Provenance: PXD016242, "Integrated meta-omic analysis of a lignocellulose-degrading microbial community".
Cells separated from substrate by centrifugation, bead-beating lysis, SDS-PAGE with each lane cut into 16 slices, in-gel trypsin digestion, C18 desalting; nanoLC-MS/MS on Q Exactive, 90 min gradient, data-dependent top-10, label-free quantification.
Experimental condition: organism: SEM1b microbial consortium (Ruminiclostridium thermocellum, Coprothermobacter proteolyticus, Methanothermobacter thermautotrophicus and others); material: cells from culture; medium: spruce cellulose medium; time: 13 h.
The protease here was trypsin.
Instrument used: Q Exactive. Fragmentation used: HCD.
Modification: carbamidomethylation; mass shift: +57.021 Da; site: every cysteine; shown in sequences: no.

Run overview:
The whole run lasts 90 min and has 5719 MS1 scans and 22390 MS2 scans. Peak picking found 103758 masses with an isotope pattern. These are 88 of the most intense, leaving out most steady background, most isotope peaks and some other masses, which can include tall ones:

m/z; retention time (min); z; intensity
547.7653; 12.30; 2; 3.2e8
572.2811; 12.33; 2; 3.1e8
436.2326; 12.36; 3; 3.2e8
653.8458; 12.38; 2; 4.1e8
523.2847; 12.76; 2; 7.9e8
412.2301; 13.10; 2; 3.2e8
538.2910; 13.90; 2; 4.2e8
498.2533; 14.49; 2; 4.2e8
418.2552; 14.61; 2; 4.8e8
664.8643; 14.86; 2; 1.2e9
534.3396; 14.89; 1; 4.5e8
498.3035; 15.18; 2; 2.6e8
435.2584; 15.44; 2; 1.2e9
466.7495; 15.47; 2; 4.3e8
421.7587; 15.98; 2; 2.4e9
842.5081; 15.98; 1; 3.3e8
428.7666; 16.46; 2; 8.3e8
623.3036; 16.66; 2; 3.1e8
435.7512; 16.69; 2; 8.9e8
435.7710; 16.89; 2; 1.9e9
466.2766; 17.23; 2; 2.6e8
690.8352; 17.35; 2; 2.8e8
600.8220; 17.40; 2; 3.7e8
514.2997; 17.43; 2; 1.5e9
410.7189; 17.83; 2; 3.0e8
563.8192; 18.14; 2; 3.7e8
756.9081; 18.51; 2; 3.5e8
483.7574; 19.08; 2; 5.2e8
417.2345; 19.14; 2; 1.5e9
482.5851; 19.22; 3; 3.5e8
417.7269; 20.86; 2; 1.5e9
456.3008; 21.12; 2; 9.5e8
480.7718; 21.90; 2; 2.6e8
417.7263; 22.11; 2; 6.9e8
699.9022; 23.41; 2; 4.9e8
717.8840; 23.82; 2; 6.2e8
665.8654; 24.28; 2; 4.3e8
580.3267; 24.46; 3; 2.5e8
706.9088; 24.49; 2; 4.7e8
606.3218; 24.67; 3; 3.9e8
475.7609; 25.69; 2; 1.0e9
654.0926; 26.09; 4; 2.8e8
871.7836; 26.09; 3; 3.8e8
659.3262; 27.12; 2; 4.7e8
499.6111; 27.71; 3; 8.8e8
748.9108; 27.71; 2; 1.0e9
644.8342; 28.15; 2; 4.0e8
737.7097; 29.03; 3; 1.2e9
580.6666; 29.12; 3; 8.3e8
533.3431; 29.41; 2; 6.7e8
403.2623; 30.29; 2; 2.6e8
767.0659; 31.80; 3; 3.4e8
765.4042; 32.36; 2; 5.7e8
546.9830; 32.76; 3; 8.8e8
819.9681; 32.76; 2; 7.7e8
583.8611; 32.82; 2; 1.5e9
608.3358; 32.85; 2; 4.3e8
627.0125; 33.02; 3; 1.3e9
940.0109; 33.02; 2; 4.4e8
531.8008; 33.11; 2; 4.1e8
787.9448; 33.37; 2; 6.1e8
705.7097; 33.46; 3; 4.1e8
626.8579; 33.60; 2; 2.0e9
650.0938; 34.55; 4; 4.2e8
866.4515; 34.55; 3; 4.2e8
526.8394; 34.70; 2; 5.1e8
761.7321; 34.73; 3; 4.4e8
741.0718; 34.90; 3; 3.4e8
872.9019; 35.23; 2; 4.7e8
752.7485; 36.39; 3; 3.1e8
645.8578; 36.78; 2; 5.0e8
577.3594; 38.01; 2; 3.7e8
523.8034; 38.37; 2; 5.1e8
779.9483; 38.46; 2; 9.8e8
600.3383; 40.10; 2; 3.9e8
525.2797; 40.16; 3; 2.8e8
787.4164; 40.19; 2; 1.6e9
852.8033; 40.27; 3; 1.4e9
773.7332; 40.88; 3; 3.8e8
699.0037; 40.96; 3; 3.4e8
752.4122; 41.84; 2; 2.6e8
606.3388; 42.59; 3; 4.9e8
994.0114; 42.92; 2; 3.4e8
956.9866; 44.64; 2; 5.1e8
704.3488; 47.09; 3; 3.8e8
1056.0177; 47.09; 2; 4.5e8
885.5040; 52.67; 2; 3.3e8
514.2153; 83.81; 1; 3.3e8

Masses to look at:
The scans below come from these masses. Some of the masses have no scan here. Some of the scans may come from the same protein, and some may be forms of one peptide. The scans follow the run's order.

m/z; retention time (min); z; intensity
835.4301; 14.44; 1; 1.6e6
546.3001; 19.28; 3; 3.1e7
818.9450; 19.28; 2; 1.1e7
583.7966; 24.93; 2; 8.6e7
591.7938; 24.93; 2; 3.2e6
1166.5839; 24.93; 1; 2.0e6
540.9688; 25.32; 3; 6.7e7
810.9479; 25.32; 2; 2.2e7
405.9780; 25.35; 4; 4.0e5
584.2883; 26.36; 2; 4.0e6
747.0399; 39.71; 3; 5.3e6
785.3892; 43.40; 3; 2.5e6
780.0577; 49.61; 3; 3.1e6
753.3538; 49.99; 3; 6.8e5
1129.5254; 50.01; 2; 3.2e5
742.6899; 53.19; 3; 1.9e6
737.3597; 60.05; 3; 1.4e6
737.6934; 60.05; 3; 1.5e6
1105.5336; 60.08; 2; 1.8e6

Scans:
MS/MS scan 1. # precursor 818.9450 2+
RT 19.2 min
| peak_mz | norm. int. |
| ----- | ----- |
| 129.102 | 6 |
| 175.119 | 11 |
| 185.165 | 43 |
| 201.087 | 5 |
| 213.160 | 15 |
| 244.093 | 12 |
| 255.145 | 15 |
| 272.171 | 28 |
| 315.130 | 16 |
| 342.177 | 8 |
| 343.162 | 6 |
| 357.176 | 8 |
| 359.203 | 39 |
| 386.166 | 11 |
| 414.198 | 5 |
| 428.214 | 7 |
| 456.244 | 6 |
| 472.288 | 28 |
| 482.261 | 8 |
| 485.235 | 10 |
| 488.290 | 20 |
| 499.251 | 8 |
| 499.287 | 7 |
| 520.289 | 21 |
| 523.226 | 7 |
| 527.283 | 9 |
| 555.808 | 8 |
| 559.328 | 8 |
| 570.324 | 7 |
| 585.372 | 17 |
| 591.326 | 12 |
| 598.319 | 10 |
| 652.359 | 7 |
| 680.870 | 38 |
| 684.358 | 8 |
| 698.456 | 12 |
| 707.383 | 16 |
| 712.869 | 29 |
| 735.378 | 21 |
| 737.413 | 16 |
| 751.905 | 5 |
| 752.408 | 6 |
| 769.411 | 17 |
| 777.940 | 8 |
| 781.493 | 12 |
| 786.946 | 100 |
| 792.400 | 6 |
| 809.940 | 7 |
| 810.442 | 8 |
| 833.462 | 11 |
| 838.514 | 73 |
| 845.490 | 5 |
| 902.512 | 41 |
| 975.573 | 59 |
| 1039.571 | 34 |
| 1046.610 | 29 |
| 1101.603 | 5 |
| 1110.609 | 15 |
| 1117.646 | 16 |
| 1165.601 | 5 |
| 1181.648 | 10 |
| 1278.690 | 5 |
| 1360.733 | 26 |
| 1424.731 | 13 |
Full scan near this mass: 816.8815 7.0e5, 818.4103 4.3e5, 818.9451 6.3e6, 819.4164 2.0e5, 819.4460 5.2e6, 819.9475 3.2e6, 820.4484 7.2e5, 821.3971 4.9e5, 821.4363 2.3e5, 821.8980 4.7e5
ID: VLGGEAAHGM[Oxidation]LILSPR, confident, 99%
Protein: phosphoserine transaminase (Cthe_0295, A3DC54, Acetivibrio thermocellus)
Peak labels: y(1) 175.12, y(2) 272.17, y(3) 359.20, y(4) 472.29, y(5) 585.37, y(6) 698.46, y(7) 845.49, y(8) 902.51, y(9) 1039.57, y(9) 2+ 520.29, y(10) 1110.61, y(10) 2+ 555.81, y(11) 1181.65, y(11) 2+ 591.33, y(13) 2+ 684.36, y(14) 1424.73, y(14) 2+ 712.87, y(15) 2+ 769.41, b(2) 213.16, b(5) 456.24, b(6) 527.28, b(7) 598.32, b(8) 735.38, b(9) 792.40, b(12) 1165.60, b(13) 1278.69, y(2)-NH3 255.15, y(3)-NH3 342.18, y(7)-CH4SO 781.49, y(8)-CH4SO 838.51, y(9)-CH4SO 975.57, y(9)-CH4SO 2+ 488.29, y(10)-CH4SO 1046.61, y(11)-CH4SO 1117.65, y(11)-CH4SO 2+ 559.33, y(13)-CH4SO 2+ 652.36, y(14)-CH4SO 1360.73, y(14)-CH4SO 2+ 680.87, y(15)-CH4SO 2+ 737.41, b(12)-CH4SO 1101.60, a(2) 185.17, a(6) 499.29, a(7) 570.32, a(8) 707.38, parent-CH4SO 2+ 786.95, parent-H2O 2+ 809.94, int(EA) 201.09, int(GGE) 244.09, int(GGEA) 315.13, int(LGGE) 357.18, parent-H2O 2+ 13C 810.44

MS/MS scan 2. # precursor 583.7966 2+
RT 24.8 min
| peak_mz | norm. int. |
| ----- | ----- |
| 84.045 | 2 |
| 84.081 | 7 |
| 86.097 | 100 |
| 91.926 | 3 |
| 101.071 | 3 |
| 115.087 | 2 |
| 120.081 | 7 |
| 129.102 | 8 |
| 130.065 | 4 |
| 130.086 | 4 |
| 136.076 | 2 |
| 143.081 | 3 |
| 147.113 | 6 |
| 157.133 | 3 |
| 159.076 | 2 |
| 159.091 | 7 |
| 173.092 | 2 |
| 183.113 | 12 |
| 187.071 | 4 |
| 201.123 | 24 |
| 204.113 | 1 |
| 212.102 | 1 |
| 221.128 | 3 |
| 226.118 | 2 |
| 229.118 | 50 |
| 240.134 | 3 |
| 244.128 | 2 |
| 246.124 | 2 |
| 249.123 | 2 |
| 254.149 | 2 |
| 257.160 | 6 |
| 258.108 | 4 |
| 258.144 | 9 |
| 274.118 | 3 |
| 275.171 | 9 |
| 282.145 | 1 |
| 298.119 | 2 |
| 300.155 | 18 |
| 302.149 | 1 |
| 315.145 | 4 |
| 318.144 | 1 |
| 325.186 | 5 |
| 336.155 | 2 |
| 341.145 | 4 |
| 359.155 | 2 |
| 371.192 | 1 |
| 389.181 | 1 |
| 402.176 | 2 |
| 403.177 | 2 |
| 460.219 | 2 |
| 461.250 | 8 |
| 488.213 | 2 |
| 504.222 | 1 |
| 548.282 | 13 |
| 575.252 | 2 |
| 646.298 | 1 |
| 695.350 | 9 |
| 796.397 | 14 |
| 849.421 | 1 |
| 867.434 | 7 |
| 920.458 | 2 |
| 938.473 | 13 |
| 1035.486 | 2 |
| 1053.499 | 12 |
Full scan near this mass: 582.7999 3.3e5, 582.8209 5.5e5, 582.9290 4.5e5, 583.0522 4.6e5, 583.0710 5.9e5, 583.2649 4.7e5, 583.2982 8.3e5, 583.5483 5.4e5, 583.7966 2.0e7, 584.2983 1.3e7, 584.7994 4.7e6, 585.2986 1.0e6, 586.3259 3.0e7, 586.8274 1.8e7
ID: IDAATFSWQK, confident, 99%
Protein: phosphoserine transaminase (Cthe_0295, A3DC54, Acetivibrio thermocellus)
Peak labels: y(1) 147.11, y(2) 275.17, y(3) 461.25, y(4) 548.28, y(5) 695.35, y(6) 796.40, y(7) 867.43, y(8) 938.47, y(9) 1053.50, b(2) 229.12, b(3) 300.16, b(4) 371.19, y(1)-H2O 129.10, y(1)-NH3 130.09, y(2)-H2O 257.16, y(2)-NH3 258.14, y(7)-H2O 849.42, y(8)-H2O 920.46, y(9)-H2O 1035.49, b(3)-H2O 282.15, a(2) 201.12, int(AA-CO) 115.09, int(AA) 143.08, int(DA-CO) 159.08, int(AT) 173.09, int(DA) 187.07, int(TF-CO) 221.13, int(AAT-H2O) 226.12, int(AAT) 244.13, int(SW-CO) 246.12, int(TF) 249.12, int(DAA) 258.11, int(SW) 274.12, int(WQ) 315.15, int(TFS-H2O) 318.14, int(TFS) 336.16, int(DAAT) 359.16, int(SWQ) 402.18, imm(Q-NH3) 84.05, imm(K-NH3) 84.08, imm(L/I) 86.10, imm(Q) 101.07, imm(F) 120.08, imm(W) 159.09

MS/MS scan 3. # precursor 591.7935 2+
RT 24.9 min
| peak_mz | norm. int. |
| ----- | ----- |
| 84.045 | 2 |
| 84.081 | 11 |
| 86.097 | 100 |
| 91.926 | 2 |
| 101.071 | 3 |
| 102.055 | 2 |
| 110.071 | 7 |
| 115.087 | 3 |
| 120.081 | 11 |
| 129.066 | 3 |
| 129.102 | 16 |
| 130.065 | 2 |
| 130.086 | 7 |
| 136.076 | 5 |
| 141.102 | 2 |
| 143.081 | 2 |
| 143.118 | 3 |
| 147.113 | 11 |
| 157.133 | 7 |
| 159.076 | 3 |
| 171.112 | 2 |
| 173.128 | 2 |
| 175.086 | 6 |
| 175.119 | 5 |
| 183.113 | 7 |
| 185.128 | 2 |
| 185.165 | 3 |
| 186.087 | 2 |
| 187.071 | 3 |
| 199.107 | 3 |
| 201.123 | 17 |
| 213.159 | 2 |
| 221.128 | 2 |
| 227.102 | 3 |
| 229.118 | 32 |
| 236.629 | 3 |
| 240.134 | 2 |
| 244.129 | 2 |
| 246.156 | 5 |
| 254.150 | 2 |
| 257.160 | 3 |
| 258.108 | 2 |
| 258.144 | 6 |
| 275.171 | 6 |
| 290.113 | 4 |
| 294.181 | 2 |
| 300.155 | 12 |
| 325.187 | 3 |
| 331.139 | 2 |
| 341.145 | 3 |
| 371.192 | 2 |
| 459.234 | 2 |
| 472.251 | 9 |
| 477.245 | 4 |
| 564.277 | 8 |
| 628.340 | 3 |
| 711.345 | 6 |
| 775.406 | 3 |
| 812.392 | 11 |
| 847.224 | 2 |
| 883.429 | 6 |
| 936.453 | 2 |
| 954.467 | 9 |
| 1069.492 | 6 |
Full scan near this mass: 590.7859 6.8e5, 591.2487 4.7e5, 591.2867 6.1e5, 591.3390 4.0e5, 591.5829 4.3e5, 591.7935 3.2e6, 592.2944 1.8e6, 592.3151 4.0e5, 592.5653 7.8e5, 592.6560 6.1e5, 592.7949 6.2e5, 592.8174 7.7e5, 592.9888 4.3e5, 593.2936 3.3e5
Against scan 2, this peptide measures about 15.99 Da heavier. Recurring here: scan 2's b(2), b(3), b(4), y(1) and y(2). Shifted by that mass: that scan's y(3) to 477.25, y(4) to 564.28, y(5) to 711.35, y(6) to 812.39, y(7) to 883.43.
ID: IDAATFSW[Oxidation]QK, fairly confident, 90%
Protein: phosphoserine transaminase (Cthe_0295, A3DC54, Acetivibrio thermocellus)
Peak labels: y(1) 147.11, y(2) 275.17, y(3) 477.25, y(4) 564.28, y(5) 711.35, y(6) 812.39, y(7) 883.43, y(8) 954.47, y(9) 1069.49, b(2) 229.12, b(3) 300.16, b(4) 371.19, y(1)-H2O 129.10, y(1)-NH3 130.09, y(2)-H2O 257.16, y(2)-NH3 258.14, y(3)-H2O 459.23, y(8)-H2O 936.45, a(2) 201.12, int(AA-CO) 115.09, int(AA) 143.08, int(DA-CO) 159.08, int(DA) 187.07, int(AAT) 244.13, int(DAA) 258.11, int(SW[Oxidation]) 290.11, int(W[Oxidation]Q) 331.14, imm(Q-NH3) 84.05, imm(K-NH3) 84.08, imm(L/I) 86.10, imm(Q) 101.07, imm(F) 120.08

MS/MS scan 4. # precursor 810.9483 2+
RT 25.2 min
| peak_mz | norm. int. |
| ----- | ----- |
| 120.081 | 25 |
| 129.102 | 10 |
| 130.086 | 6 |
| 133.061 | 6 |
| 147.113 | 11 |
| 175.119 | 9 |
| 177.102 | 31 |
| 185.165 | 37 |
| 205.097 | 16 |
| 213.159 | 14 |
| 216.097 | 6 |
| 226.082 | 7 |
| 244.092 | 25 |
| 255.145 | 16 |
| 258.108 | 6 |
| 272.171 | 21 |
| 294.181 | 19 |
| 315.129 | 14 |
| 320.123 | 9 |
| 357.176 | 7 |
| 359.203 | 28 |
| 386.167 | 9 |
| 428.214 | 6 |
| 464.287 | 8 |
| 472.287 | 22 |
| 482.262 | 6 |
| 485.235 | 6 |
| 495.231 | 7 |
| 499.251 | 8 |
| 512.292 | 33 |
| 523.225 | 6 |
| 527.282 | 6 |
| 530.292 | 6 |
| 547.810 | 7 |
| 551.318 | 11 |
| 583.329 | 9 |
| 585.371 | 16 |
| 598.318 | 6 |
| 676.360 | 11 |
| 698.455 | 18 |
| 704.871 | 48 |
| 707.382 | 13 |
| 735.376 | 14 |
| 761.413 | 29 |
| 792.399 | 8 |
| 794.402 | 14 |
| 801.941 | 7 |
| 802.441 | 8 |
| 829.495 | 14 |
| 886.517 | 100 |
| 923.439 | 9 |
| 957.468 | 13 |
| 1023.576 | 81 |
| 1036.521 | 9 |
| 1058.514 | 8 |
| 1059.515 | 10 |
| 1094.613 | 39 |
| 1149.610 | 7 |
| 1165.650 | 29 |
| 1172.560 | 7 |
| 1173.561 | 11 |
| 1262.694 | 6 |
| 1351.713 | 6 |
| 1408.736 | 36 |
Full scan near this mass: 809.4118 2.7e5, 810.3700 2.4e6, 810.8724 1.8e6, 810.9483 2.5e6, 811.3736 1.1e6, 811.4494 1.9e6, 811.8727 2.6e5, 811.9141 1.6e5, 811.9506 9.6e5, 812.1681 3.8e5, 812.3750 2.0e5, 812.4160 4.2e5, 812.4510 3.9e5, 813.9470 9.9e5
Compared with scan 1, the neutral mass is about 15.99 Da lighter. The peaks in common include that scan's b(8), b(9), y(1), y(2), y(3), y(4), y(5) and y(6). Shifted by that mass: that scan's b(12) to 1149.61, b(13) to 1262.69, y(7) to 829.50, y(8) to 886.52, y(9) to 1023.58.
ID: VLGGEAAHGMLILSPR, confident, 99%
Protein: phosphoserine transaminase (Cthe_0295, A3DC54, Acetivibrio thermocellus)
Peak labels: y(1) 175.12, y(2) 272.17, y(3) 359.20, y(4) 472.29, y(5) 585.37, y(6) 698.46, y(7) 829.50, y(8) 886.52, y(9) 1023.58, y(9) 2+ 512.29, y(10) 1094.61, y(10) 2+ 547.81, y(11) 1165.65, y(11) 2+ 583.33, y(13) 1351.71, y(13) 2+ 676.36, y(14) 1408.74, y(14) 2+ 704.87, y(15) 2+ 761.41, b(2) 213.16, b(6) 527.28, b(7) 598.32, b(8) 735.38, b(9) 792.40, b(10) 923.44, b(11) 1036.52, b(12) 1149.61, b(13) 1262.69, y(2)-NH3 255.15, a(2) 185.17, a(8) 707.38, parent-H2O 2+ 801.94, parent-NH3 2+ 802.44, int(GGE-H2O) 226.08, int(GGE) 244.09, int(GEA) 258.11, int(GGEA) 315.13, int(LGGE) 357.18
Probable co-eluting peptide: GFDQNTYNESGIFK (2+, m/z 810.37): y(1) 147.11, b(2) 205.10, y(2) 294.18, b(3) 320.12, y(4) 464.29, y(5) 551.32, y(7) 794.40, y(8) 957.47, y(9) 1058.51, y(10) 1172.56

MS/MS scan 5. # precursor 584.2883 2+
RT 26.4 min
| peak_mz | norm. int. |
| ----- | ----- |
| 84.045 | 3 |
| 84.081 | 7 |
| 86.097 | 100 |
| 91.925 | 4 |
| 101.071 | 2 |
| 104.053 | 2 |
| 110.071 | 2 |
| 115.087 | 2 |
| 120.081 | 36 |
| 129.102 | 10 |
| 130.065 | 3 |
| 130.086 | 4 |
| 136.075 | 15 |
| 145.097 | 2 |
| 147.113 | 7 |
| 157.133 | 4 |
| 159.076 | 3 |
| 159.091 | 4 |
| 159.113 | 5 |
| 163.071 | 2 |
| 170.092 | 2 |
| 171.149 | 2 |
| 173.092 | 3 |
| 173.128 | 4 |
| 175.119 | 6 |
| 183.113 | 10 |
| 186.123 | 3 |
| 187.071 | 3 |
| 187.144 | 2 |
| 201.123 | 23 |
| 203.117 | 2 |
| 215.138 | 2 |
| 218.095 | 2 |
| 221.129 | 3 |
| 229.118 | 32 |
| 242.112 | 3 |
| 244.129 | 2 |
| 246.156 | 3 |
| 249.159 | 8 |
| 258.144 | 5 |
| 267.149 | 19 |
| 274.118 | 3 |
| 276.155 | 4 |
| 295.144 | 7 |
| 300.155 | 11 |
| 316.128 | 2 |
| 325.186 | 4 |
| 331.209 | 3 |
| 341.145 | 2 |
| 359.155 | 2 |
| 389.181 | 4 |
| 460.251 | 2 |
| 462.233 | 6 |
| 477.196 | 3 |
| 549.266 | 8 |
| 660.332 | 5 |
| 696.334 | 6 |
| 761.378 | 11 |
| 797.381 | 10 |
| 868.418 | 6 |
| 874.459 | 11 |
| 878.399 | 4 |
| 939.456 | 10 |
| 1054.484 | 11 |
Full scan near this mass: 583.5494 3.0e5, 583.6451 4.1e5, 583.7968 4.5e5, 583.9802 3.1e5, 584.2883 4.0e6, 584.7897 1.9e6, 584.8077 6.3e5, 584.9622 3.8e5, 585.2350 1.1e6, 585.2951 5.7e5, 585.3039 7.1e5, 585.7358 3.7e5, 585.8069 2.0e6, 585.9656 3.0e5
Against scan 2, this peptide measures about 0.98 Da heavier. The peaks in common include that scan's b(2), b(3) and y(1). Shifted by that mass: that scan's y(2) to 276.16, y(3) to 462.23, y(4) to 549.27, y(5) to 696.33, y(6) to 797.38.
ID: IDAATFSWQ[Deamidated]K, confident, 99%
Protein: phosphoserine transaminase (Cthe_0295, A3DC54, Acetivibrio thermocellus)
Peak labels: y(1) 147.11, y(2) 276.16, y(3) 462.23, y(4) 549.27, y(5) 696.33, y(6) 797.38, y(7) 868.42, y(8) 939.46, y(9) 1054.48, b(2) 229.12, b(3) 300.16, y(1)-H2O 129.10, y(1)-NH3 130.09, y(2)-H2O 258.14, a(2) 201.12, int(AT-CO) 145.10, int(DA-CO) 159.08, int(AT) 173.09, int(DA) 187.07, int(AAT) 244.13, int(SW) 274.12, int(WQ[Deamidated]) 316.13, int(DAAT) 359.16, imm(K-NH3) 84.08, imm(L/I) 86.10, imm(F) 120.08, imm(W) 159.09

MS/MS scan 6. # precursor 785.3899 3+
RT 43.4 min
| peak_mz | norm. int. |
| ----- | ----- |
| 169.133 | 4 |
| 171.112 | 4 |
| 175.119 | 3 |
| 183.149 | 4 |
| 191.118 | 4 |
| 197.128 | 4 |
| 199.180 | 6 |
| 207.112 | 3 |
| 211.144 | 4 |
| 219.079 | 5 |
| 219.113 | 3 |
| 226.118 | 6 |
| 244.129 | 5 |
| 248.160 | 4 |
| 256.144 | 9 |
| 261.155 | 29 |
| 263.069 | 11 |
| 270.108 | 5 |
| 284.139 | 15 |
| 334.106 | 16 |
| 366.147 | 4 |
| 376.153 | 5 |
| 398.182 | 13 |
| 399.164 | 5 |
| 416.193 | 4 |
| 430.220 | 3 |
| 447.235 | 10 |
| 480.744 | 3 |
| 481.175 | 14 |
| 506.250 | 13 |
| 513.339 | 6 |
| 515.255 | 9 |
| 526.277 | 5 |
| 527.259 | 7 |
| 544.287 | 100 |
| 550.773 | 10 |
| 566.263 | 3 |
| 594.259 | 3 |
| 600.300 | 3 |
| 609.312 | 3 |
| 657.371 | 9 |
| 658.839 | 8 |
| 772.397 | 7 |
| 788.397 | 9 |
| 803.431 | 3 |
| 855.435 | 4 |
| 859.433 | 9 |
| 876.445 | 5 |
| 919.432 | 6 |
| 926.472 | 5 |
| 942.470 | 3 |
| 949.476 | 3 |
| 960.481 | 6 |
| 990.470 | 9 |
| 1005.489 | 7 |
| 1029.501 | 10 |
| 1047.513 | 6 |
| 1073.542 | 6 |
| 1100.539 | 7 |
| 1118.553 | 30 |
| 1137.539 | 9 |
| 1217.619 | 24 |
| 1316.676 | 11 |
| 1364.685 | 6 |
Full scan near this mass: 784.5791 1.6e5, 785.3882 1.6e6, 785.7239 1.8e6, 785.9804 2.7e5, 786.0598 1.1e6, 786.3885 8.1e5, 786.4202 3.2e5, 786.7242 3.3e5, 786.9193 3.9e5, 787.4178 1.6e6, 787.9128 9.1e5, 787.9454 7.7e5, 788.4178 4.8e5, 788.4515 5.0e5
ID: KGLTLCDATSAVFAM[Oxidation]DIPWNK, confident, 99%
Protein: phosphoserine transaminase (Cthe_0295, A3DC54, Acetivibrio thermocellus)
Peak labels: y(2) 261.16, y(3) 447.24, y(4) 544.29, y(5) 657.37, y(6) 772.40, y(7) 919.43, y(8) 990.47, y(9) 1137.54, b(5) 513.34, b(7) 788.40, b(8) 859.43, b(8) 2+ 430.22, b(9) 960.48, b(9) 2+ 480.74, b(10) 1047.51, b(11) 1118.55, b(12) 1217.62, b(12) 2+ 609.31, b(13) 1364.69, y(2)-NH3 244.13, y(4)-H2O 526.28, y(4)-NH3 527.26, y(7)-CH4SO 855.44, y(8)-CH4SO 926.47, y(9)-CH4SO 1073.54, b(9)-H2O 942.47, b(10)-H2O 1029.50, b(10)-H2O 2+ 515.26, b(11)-H2O 1100.54, b(11)-H2O 2+ 550.77, int(GL) 171.11, int(IP-CO) 183.15, int(FA-CO) 191.12, int(IP) 211.14, int(AM[Oxidation]) 219.08, int(FA) 219.11, int(PW-CO) 256.14, int(M[Oxidation]D) 263.07, int(PW) 284.14, int(AM[Oxidation]D) 334.11, int(FAM[Oxidation]) 366.15, int(M[Oxidation]DI) 376.15, int(PWN) 398.18, int(FAM[Oxidation]D) 481.18

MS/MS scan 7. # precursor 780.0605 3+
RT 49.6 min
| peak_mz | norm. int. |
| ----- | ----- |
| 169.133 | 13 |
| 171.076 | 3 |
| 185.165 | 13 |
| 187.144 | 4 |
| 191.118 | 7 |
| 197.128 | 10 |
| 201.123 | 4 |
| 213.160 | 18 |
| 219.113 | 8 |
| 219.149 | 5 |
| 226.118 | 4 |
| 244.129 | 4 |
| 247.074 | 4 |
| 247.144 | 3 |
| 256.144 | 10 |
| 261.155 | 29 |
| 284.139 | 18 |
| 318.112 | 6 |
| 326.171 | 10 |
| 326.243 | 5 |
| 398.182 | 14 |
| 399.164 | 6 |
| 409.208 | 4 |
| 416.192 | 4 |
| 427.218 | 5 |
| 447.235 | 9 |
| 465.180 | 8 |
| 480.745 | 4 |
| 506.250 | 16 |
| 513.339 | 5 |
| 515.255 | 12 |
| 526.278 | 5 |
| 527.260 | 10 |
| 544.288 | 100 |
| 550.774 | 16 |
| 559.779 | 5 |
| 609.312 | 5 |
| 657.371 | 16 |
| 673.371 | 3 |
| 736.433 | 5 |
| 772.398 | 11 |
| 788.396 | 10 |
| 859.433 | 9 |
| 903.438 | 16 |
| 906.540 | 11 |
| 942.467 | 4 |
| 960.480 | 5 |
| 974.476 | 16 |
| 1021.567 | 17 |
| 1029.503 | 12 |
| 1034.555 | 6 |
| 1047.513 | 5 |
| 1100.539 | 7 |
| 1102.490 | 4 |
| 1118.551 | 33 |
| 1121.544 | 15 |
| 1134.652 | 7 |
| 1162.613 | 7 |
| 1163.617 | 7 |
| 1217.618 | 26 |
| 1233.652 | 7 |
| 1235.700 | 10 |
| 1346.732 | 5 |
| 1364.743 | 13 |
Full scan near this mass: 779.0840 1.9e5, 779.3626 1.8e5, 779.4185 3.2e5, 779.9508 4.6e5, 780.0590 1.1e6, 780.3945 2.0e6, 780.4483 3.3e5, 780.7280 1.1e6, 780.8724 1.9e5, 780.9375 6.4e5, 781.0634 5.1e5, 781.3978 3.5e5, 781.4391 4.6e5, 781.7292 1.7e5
Against scan 6, the neutral mass is about 15.99 Da lighter. Recurring here: scan 6's b(11), b(12), b(12) 2+, y(2), y(3), y(4), y(5) and y(6). Moved by the same mass: scan 6's y(7) to 903.44, y(8) to 974.48, y(9) to 1121.54.
ID: KGLTLCDATSAVFAMDIPWNK, confident, 99%
Protein: phosphoserine transaminase (Cthe_0295, A3DC54, Acetivibrio thermocellus)
Peak labels: y(2) 261.16, y(3) 447.24, y(4) 544.29, y(5) 657.37, y(6) 772.40, y(7) 903.44, y(8) 974.48, y(9) 1121.54, b(5) 513.34, b(6) 673.37, b(7) 788.40, b(8) 859.43, b(9) 960.48, b(9) 2+ 480.75, b(10) 1047.51, b(11) 1118.55, b(11) 2+ 559.78, b(12) 1217.62, b(12) 2+ 609.31, y(2)-NH3 244.13, y(4)-H2O 526.28, y(4)-NH3 527.26, b(9)-H2O 942.47, b(10)-H2O 1029.50, b(10)-H2O 2+ 515.26, b(11)-H2O 1100.54, b(11)-H2O 2+ 550.77, int(FA-CO) 191.12, int(FA) 219.11, int(VF-CO) 219.15, int(MD) 247.07, int(VF) 247.14, int(PW-CO) 256.14, int(PW) 284.14, int(AMD) 318.11, int(DIP) 326.17, int(PWN) 398.18, int(FAMD) 465.18

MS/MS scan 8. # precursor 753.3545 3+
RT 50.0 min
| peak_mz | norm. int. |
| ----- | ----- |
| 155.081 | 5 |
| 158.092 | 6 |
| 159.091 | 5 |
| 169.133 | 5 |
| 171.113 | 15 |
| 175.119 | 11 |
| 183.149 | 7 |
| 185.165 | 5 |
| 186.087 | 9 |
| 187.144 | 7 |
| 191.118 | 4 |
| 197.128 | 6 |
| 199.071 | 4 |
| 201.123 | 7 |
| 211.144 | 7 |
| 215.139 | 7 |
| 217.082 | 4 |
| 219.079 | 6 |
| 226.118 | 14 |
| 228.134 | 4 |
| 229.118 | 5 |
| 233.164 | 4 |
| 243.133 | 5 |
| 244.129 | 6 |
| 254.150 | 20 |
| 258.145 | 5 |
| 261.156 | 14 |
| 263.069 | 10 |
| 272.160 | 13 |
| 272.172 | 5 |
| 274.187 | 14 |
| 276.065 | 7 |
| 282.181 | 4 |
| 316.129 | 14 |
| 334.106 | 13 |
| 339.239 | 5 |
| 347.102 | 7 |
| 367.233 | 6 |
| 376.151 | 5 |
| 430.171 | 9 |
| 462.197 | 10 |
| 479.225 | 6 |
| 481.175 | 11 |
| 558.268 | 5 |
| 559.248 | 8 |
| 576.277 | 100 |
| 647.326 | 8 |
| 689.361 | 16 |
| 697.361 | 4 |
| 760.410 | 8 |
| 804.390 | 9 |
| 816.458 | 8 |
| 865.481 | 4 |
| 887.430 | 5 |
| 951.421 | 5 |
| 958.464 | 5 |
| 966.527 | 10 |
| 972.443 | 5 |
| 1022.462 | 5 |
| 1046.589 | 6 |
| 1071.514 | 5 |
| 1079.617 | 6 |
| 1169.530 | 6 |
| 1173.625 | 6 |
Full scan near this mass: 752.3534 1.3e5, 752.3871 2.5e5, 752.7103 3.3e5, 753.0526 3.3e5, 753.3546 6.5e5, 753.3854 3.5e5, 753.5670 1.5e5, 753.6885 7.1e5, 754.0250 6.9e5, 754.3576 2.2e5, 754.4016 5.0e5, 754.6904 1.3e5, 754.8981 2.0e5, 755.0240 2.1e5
ID: GLTLCDATSAVFAM[Oxidation]DIPW[Dioxidation]NK, fairly confident, 90%
Protein: phosphoserine transaminase (Cthe_0295, A3DC54, Acetivibrio thermocellus)
Peak labels: y(2) 261.16, y(3) 479.23, y(4) 576.28, y(5) 689.36, y(6) 804.39, y(7) 951.42, y(8) 1022.46, y(9) 1169.53, b(2) 171.11, b(3) 272.16, y(2)-NH3 244.13, y(3)-NH3 462.20, y(4)-H2O 558.27, y(4)-NH3 559.25, y(7)-CH4SO 887.43, y(8)-CH4SO 958.46, b(3)-H2O 254.15, b(4)-H2O 367.23, b(10)-H2O 972.44, b(11)-H2O 1071.51, int(IP-CO) 183.15, int(LT-CO) 187.14, int(LT-H2O) 197.13, int(DI-CO) 201.12, int(IP) 211.14, int(LT) 215.14, int(AM[Oxidation]) 219.08, int(DI) 229.12, int(SAV) 258.15, int(M[Oxidation]D) 263.07, int(CD) 276.07, int(PW[Dioxidation]) 316.13, int(AM[Oxidation]D) 334.11, int(CDA) 347.10, int(M[Oxidation]DI) 376.15, int(PW[Dioxidation]N) 430.17, int(FAM[Oxidation]D) 481.18, imm(W) 159.09

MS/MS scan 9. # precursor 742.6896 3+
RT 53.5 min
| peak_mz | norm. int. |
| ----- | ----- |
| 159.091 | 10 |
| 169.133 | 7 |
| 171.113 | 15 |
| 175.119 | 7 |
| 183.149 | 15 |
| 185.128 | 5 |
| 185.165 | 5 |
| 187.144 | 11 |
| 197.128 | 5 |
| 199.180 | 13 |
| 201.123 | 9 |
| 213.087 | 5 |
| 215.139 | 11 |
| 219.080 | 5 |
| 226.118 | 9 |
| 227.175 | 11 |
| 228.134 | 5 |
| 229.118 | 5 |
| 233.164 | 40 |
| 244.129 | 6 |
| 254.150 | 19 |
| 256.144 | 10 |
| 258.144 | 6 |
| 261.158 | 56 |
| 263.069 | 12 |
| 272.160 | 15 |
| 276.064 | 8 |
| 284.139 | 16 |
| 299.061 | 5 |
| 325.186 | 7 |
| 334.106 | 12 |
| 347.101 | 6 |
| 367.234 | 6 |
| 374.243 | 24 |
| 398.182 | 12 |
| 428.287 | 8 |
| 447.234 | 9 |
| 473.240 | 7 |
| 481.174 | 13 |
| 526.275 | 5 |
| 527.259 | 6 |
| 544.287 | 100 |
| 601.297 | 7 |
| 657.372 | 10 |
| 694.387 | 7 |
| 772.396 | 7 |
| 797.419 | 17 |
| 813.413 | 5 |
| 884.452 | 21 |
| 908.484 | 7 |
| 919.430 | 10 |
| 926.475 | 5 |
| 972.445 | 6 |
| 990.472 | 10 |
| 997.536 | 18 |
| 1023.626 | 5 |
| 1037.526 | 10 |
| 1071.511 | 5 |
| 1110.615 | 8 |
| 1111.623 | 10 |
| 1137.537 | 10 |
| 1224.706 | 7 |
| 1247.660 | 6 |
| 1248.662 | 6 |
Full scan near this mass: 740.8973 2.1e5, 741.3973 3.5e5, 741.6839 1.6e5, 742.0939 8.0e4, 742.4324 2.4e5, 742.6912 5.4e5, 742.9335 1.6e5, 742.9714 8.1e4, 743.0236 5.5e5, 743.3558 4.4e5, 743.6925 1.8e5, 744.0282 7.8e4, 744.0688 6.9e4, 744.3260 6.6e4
Against scan 8, the neutral mass is about 31.99 Da lighter. Shared peaks include that scan's b(2), b(3) and y(2). Moved by the same mass: that scan's y(3) to 447.23, y(4) to 544.29, y(5) to 657.37, y(6) to 772.40, y(9) to 1137.54.
ID: GLTLCDATSAVFAM[Oxidation]DIPWNK, confident, 99%
Protein: phosphoserine transaminase (Cthe_0295, A3DC54, Acetivibrio thermocellus)
Peak labels: y(2) 261.16, y(3) 447.23, y(4) 544.29, y(5) 657.37, y(6) 772.40, y(9) 1137.54, b(2) 171.11, b(3) 272.16, y(2)-NH3 244.13, y(4)-H2O 526.28, y(8)-CH4SO 926.48, b(3)-H2O 254.15, b(4)-H2O 367.23, b(5)-H2O 527.26, b(10)-H2O 972.45, b(11)-H2O 1071.51, int(SAV) 258.14, int(AM[Oxidation]D) 334.11, int(CDA) 347.10, int(PWN) 398.18, int(FAM[Oxidation]D) 481.17, imm(W) 159.09

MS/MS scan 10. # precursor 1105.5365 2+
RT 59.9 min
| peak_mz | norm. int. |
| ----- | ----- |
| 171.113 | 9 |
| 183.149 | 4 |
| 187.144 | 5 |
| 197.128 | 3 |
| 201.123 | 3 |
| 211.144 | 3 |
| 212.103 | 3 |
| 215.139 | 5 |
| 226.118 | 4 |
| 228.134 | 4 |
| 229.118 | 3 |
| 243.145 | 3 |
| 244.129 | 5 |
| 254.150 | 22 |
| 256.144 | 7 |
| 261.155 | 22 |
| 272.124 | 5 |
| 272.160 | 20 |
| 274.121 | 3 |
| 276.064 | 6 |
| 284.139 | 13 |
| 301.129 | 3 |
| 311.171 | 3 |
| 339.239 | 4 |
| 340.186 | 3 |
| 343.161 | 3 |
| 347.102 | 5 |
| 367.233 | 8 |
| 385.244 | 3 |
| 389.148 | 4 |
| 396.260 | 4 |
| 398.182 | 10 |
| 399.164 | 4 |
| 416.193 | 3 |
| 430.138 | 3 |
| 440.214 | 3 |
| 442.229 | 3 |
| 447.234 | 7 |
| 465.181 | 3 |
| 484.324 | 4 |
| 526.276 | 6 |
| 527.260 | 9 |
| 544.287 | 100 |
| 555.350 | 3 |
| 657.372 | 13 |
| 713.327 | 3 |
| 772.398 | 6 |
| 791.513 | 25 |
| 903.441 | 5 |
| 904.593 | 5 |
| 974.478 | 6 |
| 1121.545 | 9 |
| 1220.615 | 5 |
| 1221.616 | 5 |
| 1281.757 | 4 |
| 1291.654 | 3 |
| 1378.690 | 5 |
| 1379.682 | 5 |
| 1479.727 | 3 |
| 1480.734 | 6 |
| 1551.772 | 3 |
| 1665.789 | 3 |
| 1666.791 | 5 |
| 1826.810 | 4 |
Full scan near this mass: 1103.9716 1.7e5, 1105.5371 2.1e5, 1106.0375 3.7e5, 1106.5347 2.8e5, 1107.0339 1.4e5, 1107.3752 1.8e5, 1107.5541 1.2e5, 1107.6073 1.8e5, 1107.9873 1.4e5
Relative to scan 9, this peptide measures about 15.99 Da lighter. The peaks in common include that scan's b(2), b(3), y(2), y(3), y(4), y(5) and y(6). Shifted by that mass: that scan's y(9) to 1121.55.
ID: GLTLCDATSAVFAMDIPWNK, confident, 99%
Protein: phosphoserine transaminase (Cthe_0295, A3DC54, Acetivibrio thermocellus)
Peak labels: y(2) 261.16, y(3) 447.23, y(4) 544.29, y(5) 657.37, y(6) 772.40, y(7) 903.44, y(8) 974.48, y(9) 1121.55, y(10) 1220.62, y(11) 1291.65, y(12) 1378.69, y(13) 1479.73, y(15) 1665.79, b(2) 171.11, b(3) 272.16, b(4) 385.24, b(16) 1666.79, y(2)-H2O 243.15, y(2)-NH3 244.13, y(4)-H2O 526.28, b(3)-H2O 254.15, b(4)-H2O 367.23, b(5)-H2O 527.26, b(7)-H2O 713.33, int(IP-CO) 183.15, int(LT-CO) 187.14, int(LT-H2O) 197.13, int(DI-CO) 201.12, int(IP) 211.14, int(LT) 215.14, int(DI) 229.12, int(PW-CO) 256.14, int(LC) 274.12, int(CD) 276.06, int(PW) 284.14, int(WN) 301.13, int(CDA) 347.10, int(LCD) 389.15, int(PWN) 398.18, int(FAMD) 465.18, y(10) 13C 1221.62, y(12) 13C 1379.68, y(13) 13C 1480.73

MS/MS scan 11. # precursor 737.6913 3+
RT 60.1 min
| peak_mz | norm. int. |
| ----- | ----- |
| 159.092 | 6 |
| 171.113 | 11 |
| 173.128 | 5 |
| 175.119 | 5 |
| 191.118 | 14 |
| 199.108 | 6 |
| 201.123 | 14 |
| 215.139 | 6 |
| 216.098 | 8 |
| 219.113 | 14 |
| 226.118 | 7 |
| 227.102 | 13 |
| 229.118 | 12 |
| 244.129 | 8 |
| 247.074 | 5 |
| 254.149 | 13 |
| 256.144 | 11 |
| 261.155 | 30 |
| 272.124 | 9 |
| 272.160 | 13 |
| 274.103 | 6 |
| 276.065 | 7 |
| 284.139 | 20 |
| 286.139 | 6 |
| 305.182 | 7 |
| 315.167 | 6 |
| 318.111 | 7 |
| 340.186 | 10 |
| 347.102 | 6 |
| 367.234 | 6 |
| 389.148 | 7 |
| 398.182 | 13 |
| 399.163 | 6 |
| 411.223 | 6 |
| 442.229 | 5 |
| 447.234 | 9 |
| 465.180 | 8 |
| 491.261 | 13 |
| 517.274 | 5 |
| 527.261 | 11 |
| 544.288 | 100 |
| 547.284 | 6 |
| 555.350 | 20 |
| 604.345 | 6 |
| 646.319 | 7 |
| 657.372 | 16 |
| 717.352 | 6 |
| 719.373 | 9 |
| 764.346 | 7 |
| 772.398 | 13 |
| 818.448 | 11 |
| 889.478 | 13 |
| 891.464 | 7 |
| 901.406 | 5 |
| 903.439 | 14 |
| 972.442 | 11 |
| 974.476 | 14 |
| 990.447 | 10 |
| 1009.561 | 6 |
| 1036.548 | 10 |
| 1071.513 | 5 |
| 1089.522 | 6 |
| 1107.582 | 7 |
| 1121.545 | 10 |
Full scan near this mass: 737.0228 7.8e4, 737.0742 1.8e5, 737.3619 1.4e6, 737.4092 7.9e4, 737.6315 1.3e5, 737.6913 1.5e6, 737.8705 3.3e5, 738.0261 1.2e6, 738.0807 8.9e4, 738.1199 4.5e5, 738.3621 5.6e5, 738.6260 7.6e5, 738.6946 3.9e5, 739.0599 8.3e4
ID: GLTLCDATSAVFAMDIPWNK selected as M+1, confident, 99%
Protein: phosphoserine transaminase (Cthe_0295, A3DC54, Acetivibrio thermocellus)
Peak labels: y(2) 261.16, y(3) 447.23, y(4) 544.29, y(5) 657.37, y(6) 772.40, y(7) 903.44, y(8) 974.48, y(9) 1121.55, b(2) 171.11, b(3) 272.16, b(10) 990.45, b(11) 1089.52, y(2)-NH3 244.13, b(3)-H2O 254.15, b(4)-H2O 367.23, b(5)-H2O 527.26, b(9)-H2O 901.41, b(10)-H2O 972.44, b(11)-H2O 1071.51, int(FA-CO) 191.12, int(DI-CO) 201.12, int(LT) 215.14, int(FA) 219.11, int(DI) 229.12, int(MD) 247.07, int(PW-CO) 256.14, int(CD) 276.07, int(PW) 284.14, int(AMD) 318.11, int(CDA) 347.10, int(LCD) 389.15, int(PWN) 398.18, int(FAMD) 465.18, imm(W) 159.09

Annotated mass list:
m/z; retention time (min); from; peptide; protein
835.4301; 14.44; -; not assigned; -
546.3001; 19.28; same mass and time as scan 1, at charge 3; VLGGEAAHGM[Oxidation]LILSPR; phosphoserine transaminase (A3DC54)
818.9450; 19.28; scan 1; VLGGEAAHGM[Oxidation]LILSPR; phosphoserine transaminase (A3DC54)
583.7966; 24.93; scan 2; IDAATFSWQK; phosphoserine transaminase (A3DC54)
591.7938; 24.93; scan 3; IDAATFSW[Oxidation]QK; phosphoserine transaminase (A3DC54)
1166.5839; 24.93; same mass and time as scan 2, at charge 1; IDAATFSWQK; phosphoserine transaminase (A3DC54)
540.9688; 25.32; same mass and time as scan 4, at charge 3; VLGGEAAHGMLILSPR; phosphoserine transaminase (A3DC54)
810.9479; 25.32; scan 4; VLGGEAAHGMLILSPR; phosphoserine transaminase (A3DC54)
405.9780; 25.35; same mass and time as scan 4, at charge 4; VLGGEAAHGMLILSPR; phosphoserine transaminase (A3DC54)
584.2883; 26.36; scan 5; IDAATFSWQ[Deamidated]K; phosphoserine transaminase (A3DC54)
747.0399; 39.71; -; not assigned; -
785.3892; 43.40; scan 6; KGLTLCDATSAVFAM[Oxidation]DIPWNK; phosphoserine transaminase (A3DC54)
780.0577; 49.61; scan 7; KGLTLCDATSAVFAMDIPWNK; phosphoserine transaminase (A3DC54)
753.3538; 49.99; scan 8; GLTLCDATSAVFAM[Oxidation]DIPW[Dioxidation]NK; phosphoserine transaminase (A3DC54)
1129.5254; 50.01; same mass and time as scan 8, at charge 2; GLTLCDATSAVFAM[Oxidation]DIPW[Dioxidation]NK; phosphoserine transaminase (A3DC54)
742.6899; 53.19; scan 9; GLTLCDATSAVFAM[Oxidation]DIPWNK; phosphoserine transaminase (A3DC54)
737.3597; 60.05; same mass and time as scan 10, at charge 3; GLTLCDATSAVFAMDIPWNK; phosphoserine transaminase (A3DC54)
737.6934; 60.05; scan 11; GLTLCDATSAVFAMDIPWNK selected as M+1; phosphoserine transaminase (A3DC54)
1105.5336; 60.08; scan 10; GLTLCDATSAVFAMDIPWNK; phosphoserine transaminase (A3DC54)

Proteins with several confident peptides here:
- Scans 1, 2, 3, 4, 5, 6, 7, 8, 9, 10 and 11: 4 peptides of phosphoserine transaminase (Cthe_0295, A3DC54, Acetivibrio thermocellus). These scans cover residues 160-206 of its 372 residues.